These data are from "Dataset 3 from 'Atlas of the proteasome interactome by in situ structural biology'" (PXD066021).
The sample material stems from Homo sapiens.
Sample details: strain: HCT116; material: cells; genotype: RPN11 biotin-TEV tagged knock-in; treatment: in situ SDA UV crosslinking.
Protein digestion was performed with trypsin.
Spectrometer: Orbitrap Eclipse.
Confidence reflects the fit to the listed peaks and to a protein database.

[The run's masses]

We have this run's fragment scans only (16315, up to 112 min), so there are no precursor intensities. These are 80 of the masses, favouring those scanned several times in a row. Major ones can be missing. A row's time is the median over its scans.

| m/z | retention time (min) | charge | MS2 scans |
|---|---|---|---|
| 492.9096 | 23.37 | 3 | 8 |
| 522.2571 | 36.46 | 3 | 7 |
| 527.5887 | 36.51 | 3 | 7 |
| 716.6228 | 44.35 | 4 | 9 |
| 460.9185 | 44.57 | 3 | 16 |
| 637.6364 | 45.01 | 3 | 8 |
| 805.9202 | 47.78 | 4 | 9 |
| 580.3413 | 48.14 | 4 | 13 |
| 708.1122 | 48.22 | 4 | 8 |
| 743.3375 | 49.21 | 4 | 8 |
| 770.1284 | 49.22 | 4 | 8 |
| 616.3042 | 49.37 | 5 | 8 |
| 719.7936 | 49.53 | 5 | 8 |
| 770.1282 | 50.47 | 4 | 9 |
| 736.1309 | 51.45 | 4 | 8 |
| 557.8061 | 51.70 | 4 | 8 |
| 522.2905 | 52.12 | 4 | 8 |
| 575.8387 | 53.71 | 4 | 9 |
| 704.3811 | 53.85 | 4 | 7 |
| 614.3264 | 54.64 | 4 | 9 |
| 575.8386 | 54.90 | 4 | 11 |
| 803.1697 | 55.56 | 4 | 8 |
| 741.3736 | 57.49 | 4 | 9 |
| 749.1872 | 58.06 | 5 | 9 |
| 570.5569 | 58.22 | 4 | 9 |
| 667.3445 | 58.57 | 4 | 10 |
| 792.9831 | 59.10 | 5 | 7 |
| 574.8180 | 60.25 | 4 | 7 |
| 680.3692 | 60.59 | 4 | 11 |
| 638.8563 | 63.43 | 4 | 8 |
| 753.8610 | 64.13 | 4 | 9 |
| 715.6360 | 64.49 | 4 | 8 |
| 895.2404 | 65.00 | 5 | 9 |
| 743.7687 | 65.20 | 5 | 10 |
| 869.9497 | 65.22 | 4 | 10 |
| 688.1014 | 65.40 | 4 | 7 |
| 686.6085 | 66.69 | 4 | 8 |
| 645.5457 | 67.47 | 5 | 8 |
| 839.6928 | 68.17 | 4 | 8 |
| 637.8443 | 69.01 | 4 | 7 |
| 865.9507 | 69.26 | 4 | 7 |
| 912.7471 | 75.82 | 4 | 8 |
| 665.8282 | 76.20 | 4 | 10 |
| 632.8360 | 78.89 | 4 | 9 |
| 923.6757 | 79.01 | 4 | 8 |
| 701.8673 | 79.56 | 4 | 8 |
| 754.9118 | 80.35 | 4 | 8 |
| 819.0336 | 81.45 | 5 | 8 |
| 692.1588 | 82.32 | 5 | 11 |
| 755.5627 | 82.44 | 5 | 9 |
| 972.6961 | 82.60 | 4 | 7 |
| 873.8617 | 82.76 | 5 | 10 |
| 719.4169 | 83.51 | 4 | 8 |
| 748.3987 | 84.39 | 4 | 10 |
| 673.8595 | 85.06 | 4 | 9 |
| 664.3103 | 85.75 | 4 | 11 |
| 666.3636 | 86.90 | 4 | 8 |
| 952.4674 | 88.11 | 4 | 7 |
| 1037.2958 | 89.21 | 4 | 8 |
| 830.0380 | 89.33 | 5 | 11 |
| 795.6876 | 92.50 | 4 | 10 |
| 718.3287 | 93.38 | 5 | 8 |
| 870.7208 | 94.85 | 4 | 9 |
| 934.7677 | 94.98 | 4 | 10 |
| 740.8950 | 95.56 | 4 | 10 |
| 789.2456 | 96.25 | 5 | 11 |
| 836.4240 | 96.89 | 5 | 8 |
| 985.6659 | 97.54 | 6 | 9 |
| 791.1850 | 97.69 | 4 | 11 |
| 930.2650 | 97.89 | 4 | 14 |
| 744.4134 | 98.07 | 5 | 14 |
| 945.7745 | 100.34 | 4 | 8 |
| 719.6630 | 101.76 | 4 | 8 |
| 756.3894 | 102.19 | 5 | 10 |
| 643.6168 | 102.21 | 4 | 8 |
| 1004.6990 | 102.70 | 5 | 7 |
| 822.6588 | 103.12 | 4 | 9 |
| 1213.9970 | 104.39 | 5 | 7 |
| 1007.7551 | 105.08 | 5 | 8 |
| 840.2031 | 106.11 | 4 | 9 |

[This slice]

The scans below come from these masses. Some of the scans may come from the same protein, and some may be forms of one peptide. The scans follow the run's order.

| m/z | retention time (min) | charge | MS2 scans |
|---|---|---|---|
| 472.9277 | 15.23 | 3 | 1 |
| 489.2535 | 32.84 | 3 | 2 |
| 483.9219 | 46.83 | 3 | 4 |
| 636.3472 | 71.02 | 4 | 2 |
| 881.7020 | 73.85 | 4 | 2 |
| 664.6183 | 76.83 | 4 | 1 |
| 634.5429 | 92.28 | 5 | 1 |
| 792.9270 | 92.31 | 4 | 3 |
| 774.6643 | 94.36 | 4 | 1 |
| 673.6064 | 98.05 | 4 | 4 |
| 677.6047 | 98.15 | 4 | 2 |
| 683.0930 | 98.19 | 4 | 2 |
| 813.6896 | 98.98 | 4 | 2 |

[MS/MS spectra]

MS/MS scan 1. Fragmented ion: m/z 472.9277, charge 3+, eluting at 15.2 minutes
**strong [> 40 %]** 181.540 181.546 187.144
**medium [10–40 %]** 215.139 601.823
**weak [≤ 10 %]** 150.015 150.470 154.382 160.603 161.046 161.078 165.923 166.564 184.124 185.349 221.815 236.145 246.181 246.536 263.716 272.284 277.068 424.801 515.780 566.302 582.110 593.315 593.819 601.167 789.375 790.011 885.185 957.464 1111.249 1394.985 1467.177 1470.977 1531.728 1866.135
Matches:
* TLATIKEQNGDVK, very likely
Fragment matches: a2 = 187.14, y11²⁺ = 601.82, b2 = 215.14, y10²⁺ = 566.30, y7 = 789.38, y2 = 246.18, y9²⁺ = 515.78, y11-NH3²⁺ M+1 = 593.82, y11-NH3²⁺ = 593.32

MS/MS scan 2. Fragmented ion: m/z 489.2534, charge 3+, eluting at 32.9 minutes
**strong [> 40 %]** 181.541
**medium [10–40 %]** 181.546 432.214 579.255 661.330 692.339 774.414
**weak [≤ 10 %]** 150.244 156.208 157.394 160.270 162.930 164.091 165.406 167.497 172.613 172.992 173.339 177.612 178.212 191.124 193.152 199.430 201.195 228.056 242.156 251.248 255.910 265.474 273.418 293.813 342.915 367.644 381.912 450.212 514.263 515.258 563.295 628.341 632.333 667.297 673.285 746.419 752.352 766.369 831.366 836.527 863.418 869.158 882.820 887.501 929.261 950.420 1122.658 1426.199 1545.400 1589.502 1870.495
Matches:
* ERVEFILEQM[Oxidation]R, near certain
Fragment matches: b5 = 661.33, b6 = 774.41, y4 = 579.26, y5 = 692.34, y3 = 450.21, y5-CH4SO = 628.34, y4-CH4SO = 515.26, b4 = 514.26, a6 = 746.42, b7 = 887.50

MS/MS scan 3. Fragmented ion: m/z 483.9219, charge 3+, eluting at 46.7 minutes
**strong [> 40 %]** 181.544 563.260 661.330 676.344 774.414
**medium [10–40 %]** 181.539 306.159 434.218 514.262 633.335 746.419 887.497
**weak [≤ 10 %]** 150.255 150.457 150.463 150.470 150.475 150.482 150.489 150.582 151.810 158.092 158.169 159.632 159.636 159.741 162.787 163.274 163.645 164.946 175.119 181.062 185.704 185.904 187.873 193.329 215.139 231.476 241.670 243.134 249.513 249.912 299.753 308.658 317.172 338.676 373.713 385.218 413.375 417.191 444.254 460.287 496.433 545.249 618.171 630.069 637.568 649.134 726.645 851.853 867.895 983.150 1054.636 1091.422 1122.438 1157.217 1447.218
Relative to scan 2, this peptide measures about 15.99 Da lighter. Recurring here: scan 2's b4, b5, b6 and b7. Shifted by that mass: scan 2's y3 to 434.22, y4 to 563.26, y5 to 676.34.
Matches:
* ERVEFILEQMR, near certain
Fragment matches: y5 = 676.34, b5 = 661.33, y4 = 563.26, b6 = 774.41, y3 = 434.22, b4 = 514.26, a6 = 746.42, b7 = 887.50, a5 = 633.34, y2 = 306.16, y5²⁺ = 338.68, y1 = 175.12, y3-NH3 = 417.19, y4-H2O = 545.25, int(LE-CO) = 215.14, int(LE) = 243.13, b7²⁺ = 444.25, b3 = 385.22, y1-NH3 = 158.09

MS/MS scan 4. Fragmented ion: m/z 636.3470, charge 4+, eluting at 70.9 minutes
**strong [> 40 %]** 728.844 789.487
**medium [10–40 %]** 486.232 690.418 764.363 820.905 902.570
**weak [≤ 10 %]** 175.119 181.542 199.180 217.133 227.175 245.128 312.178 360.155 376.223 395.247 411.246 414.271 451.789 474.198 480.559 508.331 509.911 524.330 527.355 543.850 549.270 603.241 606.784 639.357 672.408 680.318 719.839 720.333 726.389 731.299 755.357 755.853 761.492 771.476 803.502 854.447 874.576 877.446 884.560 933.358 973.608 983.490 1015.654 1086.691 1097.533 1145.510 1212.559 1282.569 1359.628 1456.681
Matches:
* KSVVLYVILAPFDNEQSDLVHR, near certain
Fragment matches: y12²⁺ = 728.84, b7 = 789.49, b8 = 902.57, y13²⁺ = 764.36, b6 = 690.42, y14²⁺ = 820.91, y12³⁺ = 486.23, y6 = 726.39, b9 = 1015.65, y10 = 1212.56, b8²⁺ = 451.79, y12-NH3²⁺ = 720.33, y7 = 854.45, y2 = 312.18, b9²⁺ = 508.33, b5 = 527.36, y11²⁺ = 680.32, y4 = 524.33, y15²⁺ = 877.45, y9 = 1097.53, int(PF-CO) = 217.13, int(PFD) = 360.16, y3 = 411.25, y11 = 1359.63, b7²⁺ = 395.25, y1 = 175.12, y13³⁺ = 509.91, y12-H2O²⁺ = 719.84, b10 = 1086.69, y8 = 983.49, y10²⁺ = 606.78, y5 = 639.36, int(PFDNE) = 603.24, y13-NH3²⁺ = 755.85, y12 = 1456.68, int(IL) = 227.18, int(PF) = 245.13, int(IL-CO) = 199.18, int(PFDN) = 474.20, b4 = 414.27, b10²⁺ = 543.85, a7 = 761.49, int(PFDNEQ) = 731.30, y13-H2O²⁺ = 755.36, b7-H2O = 771.48, y9²⁺ = 549.27, int(VLY) = 376.22, a8 = 874.58, b6-H2O = 672.41, b8-H2O = 884.56

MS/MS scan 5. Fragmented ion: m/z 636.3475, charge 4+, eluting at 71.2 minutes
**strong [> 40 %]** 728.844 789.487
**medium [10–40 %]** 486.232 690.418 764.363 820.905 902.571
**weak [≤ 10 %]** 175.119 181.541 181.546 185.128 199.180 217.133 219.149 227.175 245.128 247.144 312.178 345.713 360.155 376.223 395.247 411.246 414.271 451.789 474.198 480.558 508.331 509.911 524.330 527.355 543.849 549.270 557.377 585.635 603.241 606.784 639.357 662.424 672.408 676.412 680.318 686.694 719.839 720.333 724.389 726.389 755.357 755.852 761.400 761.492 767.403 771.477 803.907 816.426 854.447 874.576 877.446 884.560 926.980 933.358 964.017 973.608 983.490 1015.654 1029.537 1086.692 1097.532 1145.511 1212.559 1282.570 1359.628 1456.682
Same precursor as scan 4 and at about the same time. Shared peaks include that scan's y11²⁺, y12, y12²⁺, y12³⁺, y13²⁺, y13³⁺, y14²⁺ and y15²⁺.
Matches:
* KSVVLYVILAPFDNEQSDLVHR, near certain
Fragment matches: y12²⁺ = 728.84, b7 = 789.49, b8 = 902.57, y13²⁺ = 764.36, b6 = 690.42, y14²⁺ = 820.91, y12³⁺ = 486.23, y10 = 1212.56, b9 = 1015.65, y6 = 726.39, b8²⁺ = 451.79, y2 = 312.18, y7 = 854.45, y12-NH3²⁺ = 720.33, b5 = 527.36, b9²⁺ = 508.33, y11²⁺ = 680.32, y4 = 524.33, y15²⁺ = 877.45, int(PF-CO) = 217.13, b7²⁺ = 395.25, y9 = 1097.53, y13³⁺ = 509.91, y10²⁺ = 606.78, y1 = 175.12, y11 = 1359.63, y3 = 411.25, int(PFD) = 360.16, b10 = 1086.69, int(PFDNE) = 603.24, y12-H2O²⁺ = 719.84, y5 = 639.36, y8 = 983.49, int(IL) = 227.18, b10²⁺ = 543.85, y13-NH3²⁺ = 755.85, int(IL-CO) = 199.18, y12 = 1456.68, int(PF) = 245.13, int(PFDN) = 474.20, b4 = 414.27, int(VLY) = 376.22, a7 = 761.49, b7-H2O = 771.48, y13-H2O²⁺ = 755.36, b6²⁺ = 345.71, y9²⁺ = 549.27, b8-H2O = 884.56, b6-H2O = 672.41, y16²⁺ = 926.98, a6 = 662.42, int(LA) = 185.13, a8 = 874.58

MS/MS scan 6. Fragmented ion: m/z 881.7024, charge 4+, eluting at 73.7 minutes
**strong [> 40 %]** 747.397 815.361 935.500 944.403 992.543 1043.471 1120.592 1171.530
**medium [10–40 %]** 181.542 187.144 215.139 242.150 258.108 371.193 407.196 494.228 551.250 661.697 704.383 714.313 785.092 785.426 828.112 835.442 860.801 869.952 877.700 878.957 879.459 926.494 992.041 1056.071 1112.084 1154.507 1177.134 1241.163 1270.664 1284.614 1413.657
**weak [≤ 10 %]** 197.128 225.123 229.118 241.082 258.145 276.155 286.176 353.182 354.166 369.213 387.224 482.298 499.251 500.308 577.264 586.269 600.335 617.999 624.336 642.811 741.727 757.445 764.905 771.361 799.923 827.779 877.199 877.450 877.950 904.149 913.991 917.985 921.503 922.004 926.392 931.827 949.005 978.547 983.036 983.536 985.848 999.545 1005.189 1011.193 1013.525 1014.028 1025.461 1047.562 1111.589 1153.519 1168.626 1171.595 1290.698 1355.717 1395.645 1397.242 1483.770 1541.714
Matches:
* TLATIKEQNGDVKEAASILQELQVETYGSMEK, near certain
Fragment matches: y8 = 944.40, y9 = 1043.47, y10 = 1171.53, b18²⁺ = 935.50, b19²⁺ M+1 = 992.54, b21²⁺ = 1120.59, b21³⁺ = 747.40, y7 = 815.36, y5 = 551.25, b19²⁺ = 992.04, y6 = 714.31, b22³⁺ M+1 = 785.43, y11 = 1284.61, b24³⁺ = 860.80, b17²⁺ M+1 = 879.46, int(LQ) = 242.15, b20²⁺ = 1056.07, int(EQ) = 258.11, y4 = 494.23, b22²⁺ = 1177.13, int(LQE) = 371.19, b18-H2O²⁺ = 926.49, b17²⁺ = 878.96, a2 = 187.14, y10-NH3 = 1154.51, b23²⁺ = 1241.16, b23³⁺ M+1 = 828.11, b22³⁺ = 785.09, y12 = 1413.66, b2 = 215.14, b12 = 1270.66, b20³⁺ = 704.38, b17-H2O²⁺ = 869.95, b19³⁺ = 661.70, p-NH3⁴⁺ M+1 = 877.70, b16²⁺ = 835.44, y3 = 407.20, b21-NH3²⁺ = 1112.08, y8-H2O = 926.39, b19-NH3²⁺ = 983.54, p-NH3⁴⁺ M+2 = 877.95, y10-H2O = 1153.52, p-NH3⁴⁺ = 877.45, b5-H2O = 482.30, y2 = 276.16, y10-H2O²⁺ = 577.26, y11²⁺ = 642.81, b23³⁺ = 827.78, b11 = 1171.60, y10²⁺ = 586.27, b15²⁺ = 799.92, b19-H2O²⁺ = 983.04, b4 = 387.22, b3 = 286.18, y9-H2O = 1025.46, y2-H2O = 258.15, int(LQE-H2O) = 353.18, b24²⁺ = 1290.70, b5 = 500.31, b9 = 999.55, b7 = 757.45, b4-H2O = 369.21, b20-NH3²⁺ = 1047.56, b26-NH3²⁺ = 1397.24, b21-H2O²⁺ = 1111.59, int(VE) = 229.12, int(QELQ) = 499.25, b22-NH3²⁺ = 1168.63, y13²⁺ = 771.36, p-H2O⁴⁺ = 877.20, y12-H2O = 1395.65, y13 = 1541.71, b2-H2O = 197.13

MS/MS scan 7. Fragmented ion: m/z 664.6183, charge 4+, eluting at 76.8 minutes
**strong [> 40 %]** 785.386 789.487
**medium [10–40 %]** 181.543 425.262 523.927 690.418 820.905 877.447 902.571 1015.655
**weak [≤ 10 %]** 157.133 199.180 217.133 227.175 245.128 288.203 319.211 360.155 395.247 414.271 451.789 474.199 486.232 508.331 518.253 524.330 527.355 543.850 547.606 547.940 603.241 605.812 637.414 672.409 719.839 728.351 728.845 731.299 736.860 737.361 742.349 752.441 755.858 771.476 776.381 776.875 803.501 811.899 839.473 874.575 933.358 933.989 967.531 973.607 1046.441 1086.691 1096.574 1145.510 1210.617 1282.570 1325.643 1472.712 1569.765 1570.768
Matches:
* LKSVVLYVIALPFDNEQSDLVHR, toss-up
* LKSVVLYVILAPFDNEQSDLVHR, long shot
Fragment matches (first sequence): y13²⁺ = 785.39, b8 = 902.57, y14²⁺ = 820.91, y13³⁺ = 523.93, y15²⁺ = 877.45, b9 = 1015.66, y13-NH3²⁺ = 776.88, b8²⁺ = 451.79, b9²⁺ = 508.33, b5 = 527.36, y4 = 524.33, y14³⁺ M+1 = 547.94, b10 = 1086.69, y14³⁺ = 547.61, int(PF-CO) = 217.13, int(PFD) = 360.16, y12-H2O²⁺ = 719.84, y12²⁺ = 728.85, int(PFDNE) = 603.24, y13-H2O²⁺ = 776.38, b10²⁺ = 543.85, y14-H2O²⁺ = 811.90, int(PF) = 245.13, int(KSVV) = 414.27, y13 M+1 = 1570.77, int(PFDN) = 474.20, a8 = 874.58, y13 = 1569.77, int(PFDNEQ) = 731.30, y12³⁺ = 486.23, b7 = 803.50

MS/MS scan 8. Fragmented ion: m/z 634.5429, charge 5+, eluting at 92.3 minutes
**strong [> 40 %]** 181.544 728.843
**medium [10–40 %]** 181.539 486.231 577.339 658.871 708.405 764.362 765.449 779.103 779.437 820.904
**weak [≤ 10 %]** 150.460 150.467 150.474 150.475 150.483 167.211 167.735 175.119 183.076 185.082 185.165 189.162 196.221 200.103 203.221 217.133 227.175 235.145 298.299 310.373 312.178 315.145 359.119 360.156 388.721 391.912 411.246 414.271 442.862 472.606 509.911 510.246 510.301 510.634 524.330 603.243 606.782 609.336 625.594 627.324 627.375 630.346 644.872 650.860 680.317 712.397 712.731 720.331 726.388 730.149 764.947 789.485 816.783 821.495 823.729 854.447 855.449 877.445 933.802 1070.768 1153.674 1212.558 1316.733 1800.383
Against scan 5, the neutral mass is about 626.32 Da heavier. Recurring here: that scan's y10²⁺, y11²⁺, y12²⁺, y12³⁺, y13²⁺, y13³⁺, y14²⁺ and y15²⁺. Shifted by that mass, divided by the ion's charge: scan 5's b5 to 1153.67 (b10 here), b6 to 1316.73 (b11 here), b6²⁺ to 658.87 (b11²⁺ here), b7²⁺ to 708.41 (b12²⁺ here), b8²⁺ to 764.95 (b13²⁺ here).
Matches:
* WQQALKSVVLYVILAPFDNEQSDLVHR, near certain
Fragment matches: y12²⁺ = 728.84, y13²⁺ = 764.36, b12²⁺ = 708.41, b11²⁺ = 658.87, y14²⁺ = 820.90, y12³⁺ = 486.23, b10²⁺ = 577.34, y11²⁺ = 680.32, y2 = 312.18, y10²⁺ = 606.78, y6 = 726.39, y3 = 411.25, b5 = 627.32, int(PFD) = 360.16, y1 = 175.12, b10 = 1153.67, y12-NH3²⁺ = 720.33, b13²⁺ = 764.95, int(QA) = 200.10, int(IL) = 227.18, y4 = 524.33, y15²⁺ = 877.45, b14²⁺ = 821.50, y10 = 1212.56, b11 = 1316.73, y7 = 854.45, b2 = 315.15, y13³⁺ = 509.91, int(KSVV) = 414.27, int(PFDNE) = 603.24, int(DNE) = 359.12

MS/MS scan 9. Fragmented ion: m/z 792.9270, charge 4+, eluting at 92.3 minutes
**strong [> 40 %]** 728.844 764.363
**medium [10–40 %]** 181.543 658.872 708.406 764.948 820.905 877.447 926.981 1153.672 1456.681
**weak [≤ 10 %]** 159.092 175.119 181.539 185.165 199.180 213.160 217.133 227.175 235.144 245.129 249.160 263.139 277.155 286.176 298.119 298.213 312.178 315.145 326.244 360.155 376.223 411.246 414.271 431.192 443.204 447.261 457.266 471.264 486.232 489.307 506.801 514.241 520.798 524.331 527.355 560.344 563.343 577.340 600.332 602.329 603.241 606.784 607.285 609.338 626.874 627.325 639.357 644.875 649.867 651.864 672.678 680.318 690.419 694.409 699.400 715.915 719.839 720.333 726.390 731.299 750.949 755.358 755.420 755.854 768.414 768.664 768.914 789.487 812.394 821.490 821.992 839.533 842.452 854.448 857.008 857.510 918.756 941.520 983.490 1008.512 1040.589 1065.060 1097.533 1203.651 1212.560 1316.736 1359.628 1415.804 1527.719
The same neutral mass as scan 8, at another charge and at about the same time. Shared peaks include that scan's y10, y10²⁺, y11²⁺, y12²⁺, y12³⁺, y13²⁺, y14²⁺ and y15²⁺.
Matches:
* WQQALKSVVLYVILAPFDNEQSDLVHR, near certain
Fragment matches: y12²⁺ = 728.84, y13²⁺ = 764.36, y14²⁺ = 820.91, y15²⁺ = 877.45, b11²⁺ = 658.87, b12²⁺ = 708.41, b13²⁺ = 764.95, y12 = 1456.68, y16²⁺ = 926.98, b10 = 1153.67, b5 = 627.33, b10²⁺ = 577.34, b9 = 1040.59, y17²⁺ = 1008.51, y10 = 1212.56, b14²⁺ M+1 = 821.99, y2 = 312.18, y12-NH3²⁺ = 720.33, y7 = 854.45, b11 = 1316.74, y6 = 726.39, b12 = 1415.80, y9 = 1097.53, b2 = 315.15, int(VLY) = 376.22, b14²⁺ = 821.49, y4 = 524.33, imm(W) = 159.09, b9²⁺ = 520.80, y1 = 175.12, int(IL) = 227.18, y11 = 1359.63, b11-H2O²⁺ = 649.87, y13 = 1527.72, int(VL-CO) = 185.17, b15²⁺ M+1 = 857.51, int(VL) = 213.16, y13-NH3²⁺ = 755.85, b8 = 941.52, y3 = 411.25, int(YV) = 263.14, y11²⁺ = 680.32, int(YV-CO) = 235.14, int(PF-CO) = 217.13, int(ILA) = 298.21, b15²⁺ = 857.01, y12³⁺ = 486.23, b12-H2O²⁺ = 699.40, y8 = 983.49, b4 = 514.24, int(PFD) = 360.16, int(KSVV) = 414.27, y18²⁺ = 1065.06, y5 = 639.36, int(IL-CO) = 199.18, b3 = 443.20, int(PFDNE) = 603.24, y13-H2O²⁺ = 755.36, y10²⁺ M+1 = 607.29, int(LY) = 277.16, int(VIL) = 326.24, int(LYVI) = 489.31, b7 = 842.45, int(LY-CO) = 249.16, y12-H2O²⁺ = 719.84, y10²⁺ = 606.78, b2-NH3 = 298.12, y14-NH3²⁺ = 812.39, int(SVV) = 286.18, b8²⁺ = 471.26, y17³⁺ = 672.68, int(PF) = 245.13, int(PFDNEQ) = 731.30, b6 = 755.42, int(APFD) = 431.19

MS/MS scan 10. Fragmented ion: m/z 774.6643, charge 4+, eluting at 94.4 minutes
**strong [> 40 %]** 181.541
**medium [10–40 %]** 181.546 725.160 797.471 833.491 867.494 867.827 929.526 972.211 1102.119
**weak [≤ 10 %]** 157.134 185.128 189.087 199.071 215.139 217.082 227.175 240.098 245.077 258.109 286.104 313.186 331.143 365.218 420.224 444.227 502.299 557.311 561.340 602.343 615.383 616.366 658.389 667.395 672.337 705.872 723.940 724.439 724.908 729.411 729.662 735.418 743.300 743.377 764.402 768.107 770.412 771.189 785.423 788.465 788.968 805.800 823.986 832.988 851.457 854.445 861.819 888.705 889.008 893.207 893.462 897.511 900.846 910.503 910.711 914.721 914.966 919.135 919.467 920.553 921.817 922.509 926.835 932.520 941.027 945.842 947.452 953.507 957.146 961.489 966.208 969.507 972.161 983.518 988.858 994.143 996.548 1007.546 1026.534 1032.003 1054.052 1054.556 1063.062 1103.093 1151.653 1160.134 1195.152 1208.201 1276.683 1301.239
Matches:
* MAQLLDLSVDESEAFLSNLVVNKTIFAK, near certain
Fragment matches: y14²⁺ = 797.47, y19-NH3²⁺ = 1054.56, b5 = 557.31, y19²⁺ = 1063.06, y5-H2O = 561.34, y17²⁺ = 941.03, y12²⁺ = 667.40, b7 = 785.42, y15²⁺ = 832.99, b3 = 331.14, b8-H2O = 854.45, b6 = 672.34, y15-H2O²⁺ = 823.99, y16²⁺ = 897.51, y14-H2O²⁺ = 788.47, int(AQL) = 313.19, b9-H2O = 953.51, b4 = 444.23, y17-NH3²⁺ = 932.52, p-NH3⁴⁺ = 770.41, y13²⁺ M+1 = 724.44, y13²⁺ = 723.94, y12-H2O²⁺ = 658.39, y19-H2O²⁺ = 1054.05, y25³⁺ = 922.51, y3 = 365.22, y18-H2O²⁺ = 996.55, y8 = 920.55

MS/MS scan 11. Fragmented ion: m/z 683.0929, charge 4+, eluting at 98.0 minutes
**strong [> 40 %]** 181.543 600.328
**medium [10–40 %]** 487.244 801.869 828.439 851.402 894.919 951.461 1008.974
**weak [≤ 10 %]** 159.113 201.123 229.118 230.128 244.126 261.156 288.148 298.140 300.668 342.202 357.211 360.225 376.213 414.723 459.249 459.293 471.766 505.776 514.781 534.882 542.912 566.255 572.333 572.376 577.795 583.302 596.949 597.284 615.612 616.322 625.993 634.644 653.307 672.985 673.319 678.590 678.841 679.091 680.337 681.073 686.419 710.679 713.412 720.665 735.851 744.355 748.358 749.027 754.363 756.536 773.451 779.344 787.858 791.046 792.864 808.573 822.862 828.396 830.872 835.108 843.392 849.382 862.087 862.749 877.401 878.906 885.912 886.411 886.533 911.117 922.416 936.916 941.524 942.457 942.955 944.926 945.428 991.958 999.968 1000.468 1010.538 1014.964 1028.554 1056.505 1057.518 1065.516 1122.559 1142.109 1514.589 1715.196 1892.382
Matches:
* RMAQLLDLSVDESEAFLSNLVVNK with a calcium ion in place of two protons (+37.947 Da); the site is not settled, very likely
Fragment matches: b5 = 600.33, y18²⁺ = 1008.97, y16²⁺ = 894.92, b7 = 828.44, b4 = 487.24, y15²⁺ = 851.40, y17²⁺ = 951.46, y14²⁺ = 801.87, y18-NH3²⁺ = 1000.47, b6 = 713.41, y19²⁺ = 1065.52, int(LD) = 229.12, a5 = 572.33, b5²⁺ = 300.67, int(LS) = 201.12, y7 = 773.45, y16-NH3²⁺ = 886.41, y2 = 261.16, y13²⁺ = 744.36, p-NH3⁴⁺ M+1 = 679.09, p-NH3⁴⁺ = 678.84, b7²⁺ = 414.72, y18-H2O²⁺ = 999.97, b8 = 941.52, y4 = 459.29, b9²⁺ = 514.78, y17-NH3²⁺ = 942.96, b9-H2O = 1010.54, y5 = 572.38, y3 = 360.23, b9 = 1028.55, p-H2O⁴⁺ = 678.59, int(LLD) = 342.20, y17-H2O²⁺ = 942.46, b5-NH3 = 583.30, y16-H2O²⁺ = 885.91, y14-H2O²⁺ = 792.86, b16²⁺ = 922.42, a4 = 459.25, b9-H2O²⁺ = 505.78, y8 = 886.53, y19-H2O²⁺ = 1056.51, b4²⁺ = 244.13, y6 = 686.42, b6²⁺ = 357.21, b2 = 288.15

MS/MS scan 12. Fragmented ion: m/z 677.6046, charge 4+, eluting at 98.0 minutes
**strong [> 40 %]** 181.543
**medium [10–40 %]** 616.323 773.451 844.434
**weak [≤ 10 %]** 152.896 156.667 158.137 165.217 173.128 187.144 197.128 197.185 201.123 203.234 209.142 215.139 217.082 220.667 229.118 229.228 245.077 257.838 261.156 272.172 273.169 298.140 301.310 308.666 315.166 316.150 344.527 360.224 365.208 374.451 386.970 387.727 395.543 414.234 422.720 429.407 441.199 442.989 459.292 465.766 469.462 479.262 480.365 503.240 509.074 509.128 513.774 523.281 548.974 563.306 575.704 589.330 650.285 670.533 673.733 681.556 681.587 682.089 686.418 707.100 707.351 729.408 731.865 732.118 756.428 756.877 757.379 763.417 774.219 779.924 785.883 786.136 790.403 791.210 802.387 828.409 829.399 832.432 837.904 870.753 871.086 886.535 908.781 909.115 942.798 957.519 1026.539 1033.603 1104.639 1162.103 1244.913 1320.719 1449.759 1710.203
Against scan 11, this peptide measures about 21.95 Da lighter. Recurring here: scan 11's y2, y3, y4, y6, y7 and y8.
Matches:
* RM[Oxidation]AQLLDLSVDESEAFLSNLVVNK, near certain
Fragment matches: y7 = 773.45, b7 = 844.43, b5 = 616.32, y3 = 360.22, y8 = 886.54, y2 = 261.16, y9 = 1033.60, y4 = 459.29, b4 = 503.24, b6 = 729.41, b9-H2O = 1026.54, y10 = 1104.64, y6 = 686.42, b6²⁺ = 365.21, b7²⁺ = 422.72, b8 = 957.52, b8²⁺ = 479.26, int(LSN) = 315.17, y15²⁺ = 832.43, b9-H2O²⁺ = 513.77, b15²⁺ = 837.90, b10-H2O²⁺ = 563.31, y12 = 1320.72, y13 = 1449.76, b14²⁺ = 802.39, int(SNLV) = 414.23, y7-NH3 = 756.43, int(DLS) = 316.15, int(DLS-H2O) = 298.14, b5²⁺ = 308.67

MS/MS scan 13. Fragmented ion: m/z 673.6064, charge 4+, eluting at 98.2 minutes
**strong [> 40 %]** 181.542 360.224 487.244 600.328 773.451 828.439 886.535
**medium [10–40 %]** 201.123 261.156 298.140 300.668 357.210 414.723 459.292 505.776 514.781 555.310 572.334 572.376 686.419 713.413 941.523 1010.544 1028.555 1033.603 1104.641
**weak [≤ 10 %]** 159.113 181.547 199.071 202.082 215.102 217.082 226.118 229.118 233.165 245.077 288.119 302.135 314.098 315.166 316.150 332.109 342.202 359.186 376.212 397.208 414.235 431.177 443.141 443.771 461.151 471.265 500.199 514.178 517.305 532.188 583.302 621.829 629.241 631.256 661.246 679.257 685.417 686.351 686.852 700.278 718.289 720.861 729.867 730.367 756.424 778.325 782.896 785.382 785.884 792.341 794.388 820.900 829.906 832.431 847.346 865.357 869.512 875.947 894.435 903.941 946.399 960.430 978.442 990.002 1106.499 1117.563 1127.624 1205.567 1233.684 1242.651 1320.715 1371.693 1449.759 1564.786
Compared with scan 12, this peptide measures about 15.99 Da lighter. Recurring here: that scan's y6, y7, y8, y9, y10, y12, y13 and y15²⁺. Shifted by that mass, divided by the ion's charge: scan 12's b4 to 487.24, b5 to 600.33, b5²⁺ to 300.67, b6 to 713.41, b6²⁺ to 357.21.
Matches:
* RMAQLLDLSVDESEAFLSNLVVNK, near certain
Fragment matches: b7 = 828.44, b5 = 600.33, y7 = 773.45, y8 = 886.54, y3 = 360.22, b4 = 487.24, y2 = 261.16, b6 = 713.41, y4 = 459.29, y9 = 1033.60, y6 = 686.42, b9-H2O = 1010.54, b8 = 941.52, y10 = 1104.64, b9²⁺ = 514.78, b9 = 1028.56, b7²⁺ = 414.72, b6²⁺ = 357.21, b9-H2O²⁺ = 505.78, b10-H2O²⁺ = 555.31, y5 = 572.38, int(DLS-H2O) = 298.14, int(LS) = 201.12, a5 = 572.33, b5²⁺ = 300.67, int(DE) = 245.08, b15²⁺ = 829.91, int(ES) = 217.08, y12 = 1320.72, b14-H2O²⁺ M+1 = 785.88, b8²⁺ = 471.27, int(LD) = 229.12, y11 = 1233.68, b10 = 1127.62, int(SEA) = 288.12, int(SVD) = 302.14, b14-H2O²⁺ = 785.38, int(SNLV) = 414.24, int(LSN) = 315.17, y14 = 1564.79, y8²⁺ = 443.77, b14²⁺ = 794.39, int(LLD) = 342.20, b15-H2O²⁺ = 820.90, int(DLS) = 316.15, int(DES-H2O) = 314.10, int(DES) = 332.11, b13-H2O²⁺ = 720.86, b11²⁺ = 621.83, b11 = 1242.65, b12²⁺ M+1 = 686.85, b13²⁺ M+1 = 730.37, int(ES-H2O) = 199.07, int(SVDE) = 431.18, y13 = 1449.76, y16²⁺ = 875.95, b3 = 359.19, int(DESE) = 461.15, b12 = 1371.69, int(SN) = 202.08, b12²⁺ = 686.35, y7-NH3 = 756.42, y18²⁺ = 990.00, int(VD) = 215.10, a6 = 685.42, b16-H2O²⁺ = 894.44, y9²⁺ = 517.31, y15²⁺ = 832.43, b13²⁺ = 729.87, y14²⁺ = 782.90, y8-NH3 = 869.51, b5-NH3 = 583.30

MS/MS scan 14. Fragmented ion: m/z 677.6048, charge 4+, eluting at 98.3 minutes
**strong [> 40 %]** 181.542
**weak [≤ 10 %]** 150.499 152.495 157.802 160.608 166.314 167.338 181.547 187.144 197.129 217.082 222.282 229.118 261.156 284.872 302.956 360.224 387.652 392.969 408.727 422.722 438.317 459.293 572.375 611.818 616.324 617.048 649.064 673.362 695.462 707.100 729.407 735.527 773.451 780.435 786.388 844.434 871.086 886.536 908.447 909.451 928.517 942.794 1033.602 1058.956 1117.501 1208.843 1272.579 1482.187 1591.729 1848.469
The same precursor as scan 12 and at about the same time. Shared peaks include scan 12's b7, b7²⁺, y2, y3, y4, y7, y8 and y9.
Matches:
* RM[Oxidation]AQLLDLSVDESEAFLSNLVVNK, very likely
Fragment matches: b7 = 844.43, b5 = 616.32, y7 = 773.45, y3 = 360.22, y8 = 886.54, y4 = 459.29, b6 = 729.41, y9 = 1033.60, b7²⁺ = 422.72, y2 = 261.16, b7-CH4SO = 780.44, y5 = 572.38

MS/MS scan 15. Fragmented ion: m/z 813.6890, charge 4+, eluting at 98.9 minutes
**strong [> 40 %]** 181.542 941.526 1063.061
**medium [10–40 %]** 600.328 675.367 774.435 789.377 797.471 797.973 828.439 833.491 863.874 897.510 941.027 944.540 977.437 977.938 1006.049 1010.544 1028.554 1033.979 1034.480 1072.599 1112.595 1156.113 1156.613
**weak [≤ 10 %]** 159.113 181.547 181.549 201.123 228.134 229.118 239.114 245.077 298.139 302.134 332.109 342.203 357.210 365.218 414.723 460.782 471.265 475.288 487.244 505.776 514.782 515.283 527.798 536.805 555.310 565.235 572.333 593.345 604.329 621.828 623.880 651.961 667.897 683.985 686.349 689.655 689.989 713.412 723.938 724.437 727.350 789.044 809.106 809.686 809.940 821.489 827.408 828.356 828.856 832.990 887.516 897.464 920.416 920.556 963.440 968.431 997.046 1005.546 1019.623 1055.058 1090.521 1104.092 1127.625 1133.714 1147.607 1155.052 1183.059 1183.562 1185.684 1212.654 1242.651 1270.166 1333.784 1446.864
Relative to scan 10, this peptide measures about 156.10 Da heavier. Shared peaks include scan 10's y3, y8, y13²⁺, y14²⁺, y15²⁺, y16²⁺, y17²⁺ and y19²⁺. Shifted by that mass: scan 10's b3 to 487.24 (b4 here), b4 to 600.33 (b5 here), b5 to 713.41 (b6 here), b6 to 828.44 (b7 here), b7 to 941.53 (b8 here).
Matches:
* RMAQLLDLSVDESEAFLSNLVVNKTIFAK, near certain
Fragment matches: y19²⁺ = 1063.06, b8 = 941.53, b7 = 828.44, y21²⁺ M+1 = 1156.61, y17²⁺ = 941.03, b9-H2O = 1010.54, b5 = 600.33, y21²⁺ = 1156.11, y14²⁺ M+1 = 797.97, y16²⁺ = 897.51, y20²⁺ = 1112.60, b9 = 1028.55, y18²⁺ M+1 = 1006.05, y15²⁺ M+1 = 833.49, y14²⁺ = 797.47, b9-H2O²⁺ = 505.78, b6 = 713.41, b4 = 487.24, y15²⁺ = 832.99, y8 = 920.56, y18²⁺ = 1005.55, y12 = 1333.78, b10-H2O²⁺ = 555.31, b7²⁺ = 414.72, b6²⁺ = 357.21, y13 = 1446.86, b8²⁺ = 471.27, y13²⁺ M+1 = 724.44, int(SVD) = 302.13, y23²⁺ = 1270.17, b10 = 1127.63, b9²⁺ = 514.78, y9 = 1019.62, y13²⁺ = 723.94, int(LD) = 229.12, y11²⁺ = 623.88, y7 = 821.49, y22²⁺ = 1212.65, y2-NH3 = 201.12, int(DE) = 245.08, b11 = 1242.65, y3 = 365.22, int(LLD) = 342.20, int(NL) = 228.13, b12²⁺ = 686.35, y21-NH3²⁺ = 1147.61, y20-NH3²⁺ = 1104.09, a5 = 572.33, b11²⁺ = 621.83, y8²⁺ = 460.78, int(DES) = 332.11

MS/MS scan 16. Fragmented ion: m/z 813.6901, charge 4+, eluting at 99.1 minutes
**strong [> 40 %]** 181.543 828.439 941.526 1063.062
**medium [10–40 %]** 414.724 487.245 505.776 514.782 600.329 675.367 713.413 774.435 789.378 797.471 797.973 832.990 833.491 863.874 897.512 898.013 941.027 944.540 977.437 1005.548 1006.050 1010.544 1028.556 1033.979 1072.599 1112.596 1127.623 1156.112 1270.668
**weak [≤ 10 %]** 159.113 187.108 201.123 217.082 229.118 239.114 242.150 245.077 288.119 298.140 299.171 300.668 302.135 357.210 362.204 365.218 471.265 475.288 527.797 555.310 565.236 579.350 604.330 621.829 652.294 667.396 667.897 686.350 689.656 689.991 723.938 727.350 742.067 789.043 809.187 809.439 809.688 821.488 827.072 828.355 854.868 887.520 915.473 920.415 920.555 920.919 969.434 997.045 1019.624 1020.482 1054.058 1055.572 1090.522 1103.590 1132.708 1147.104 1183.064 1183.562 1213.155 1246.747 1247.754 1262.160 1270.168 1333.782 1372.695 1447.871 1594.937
Same precursor as scan 15 and at about the same time. Recurring here: scan 15's y15²⁺, y16²⁺, y17²⁺, y18²⁺, y19²⁺, y20²⁺, y21²⁺ and y23²⁺.
Matches:
* RMAQLLDLSVDESEAFLSNLVVNKTIFAK, near certain
Fragment matches: y19²⁺ = 1063.06, b7 = 828.44, b8 = 941.53, b5 = 600.33, b9-H2O = 1010.54, b6 = 713.41, y20²⁺ = 1112.60, y17²⁺ = 941.03, y15²⁺ M+1 = 833.49, y21²⁺ = 1156.11, y18²⁺ M+1 = 1006.05, y14²⁺ M+1 = 797.97, y16²⁺ M+1 = 898.01, b9 = 1028.56, y15²⁺ = 832.99, b9²⁺ = 514.78, b9-H2O²⁺ = 505.78, y14²⁺ = 797.47, b4 = 487.25, b7²⁺ = 414.72, y16²⁺ = 897.51, y18²⁺ = 1005.55, b10 = 1127.62, y13²⁺ = 723.94, y12 = 1333.78, y9 = 1019.62, b8²⁺ = 471.27, b10-H2O²⁺ = 555.31, y8 = 920.56, int(SVD) = 302.14, int(SV-CO) = 159.11, b6²⁺ = 357.21, y12²⁺ M+1 = 667.90, int(LD) = 229.12, p-NH3⁴⁺ = 809.44, b11²⁺ = 621.83, y11 M+1 = 1247.75, int(DE) = 245.08, y11 = 1246.75, y19-H2O²⁺ = 1054.06, y3 = 365.22, y23²⁺ = 1270.17, y12²⁺ = 667.40, y2-NH3 = 201.12, y20-H2O²⁺ = 1103.59, p-NH3⁴⁺ M+1 = 809.69, y5 = 579.35, y7 = 821.49, b12²⁺ = 686.35, int(ES) = 217.08, y20³⁺ = 742.07, b5²⁺ = 300.67, y10 = 1132.71, int(SEA) = 288.12, p-H2O⁴⁺ = 809.19, int(TIF) = 362.20, int(QL) = 242.15, y21-H2O²⁺ = 1147.10, int(SV) = 187.11

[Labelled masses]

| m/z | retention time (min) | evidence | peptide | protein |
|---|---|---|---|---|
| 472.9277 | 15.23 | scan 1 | TLATIKEQNGDVK | PSMD12 |
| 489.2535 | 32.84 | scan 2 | ERVEFILEQM[Oxidation]R | PSMD12 |
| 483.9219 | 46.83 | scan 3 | ERVEFILEQMR | PSMD12 |
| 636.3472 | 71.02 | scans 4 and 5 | KSVVLYVILAPFDNEQSDLVHR | PSMD12 |
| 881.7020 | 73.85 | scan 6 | TLATIKEQNGDVKEAASILQELQVETYGSMEK | PSMD12 |
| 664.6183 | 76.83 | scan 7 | LKSVVLYVIALPFDNEQSDLVHR (uncertain) | - |
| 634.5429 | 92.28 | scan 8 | WQQALKSVVLYVILAPFDNEQSDLVHR | PSMD12 |
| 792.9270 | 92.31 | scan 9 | WQQALKSVVLYVILAPFDNEQSDLVHR | PSMD12 |
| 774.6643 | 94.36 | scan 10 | MAQLLDLSVDESEAFLSNLVVNKTIFAK | PSMD12 |
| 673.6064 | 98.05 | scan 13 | RMAQLLDLSVDESEAFLSNLVVNK | PSMD12 |
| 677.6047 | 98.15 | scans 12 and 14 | RM[Oxidation]AQLLDLSVDESEAFLSNLVVNK | PSMD12 |
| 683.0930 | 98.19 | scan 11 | RMAQLLDLSVDESEAFLSNLVVNK with a calcium ion in place of two protons (+37.947 Da); the site is not settled | PSMD12 |
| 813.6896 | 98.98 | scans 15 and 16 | RMAQLLDLSVDESEAFLSNLVVNKTIFAK | PSMD12 |

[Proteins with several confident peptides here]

- Scans 1, 2, 3, 4, 5, 6, 8, 9, 10, 11, 12, 13, 14, 15 and 16: 8 peptides of 26S proteasome non-ATPase regulatory subunit 12 (PSMD12, O00232). These scans cover residues 148-179, 181-191, 263-289 and 377-405 of its 456 residues.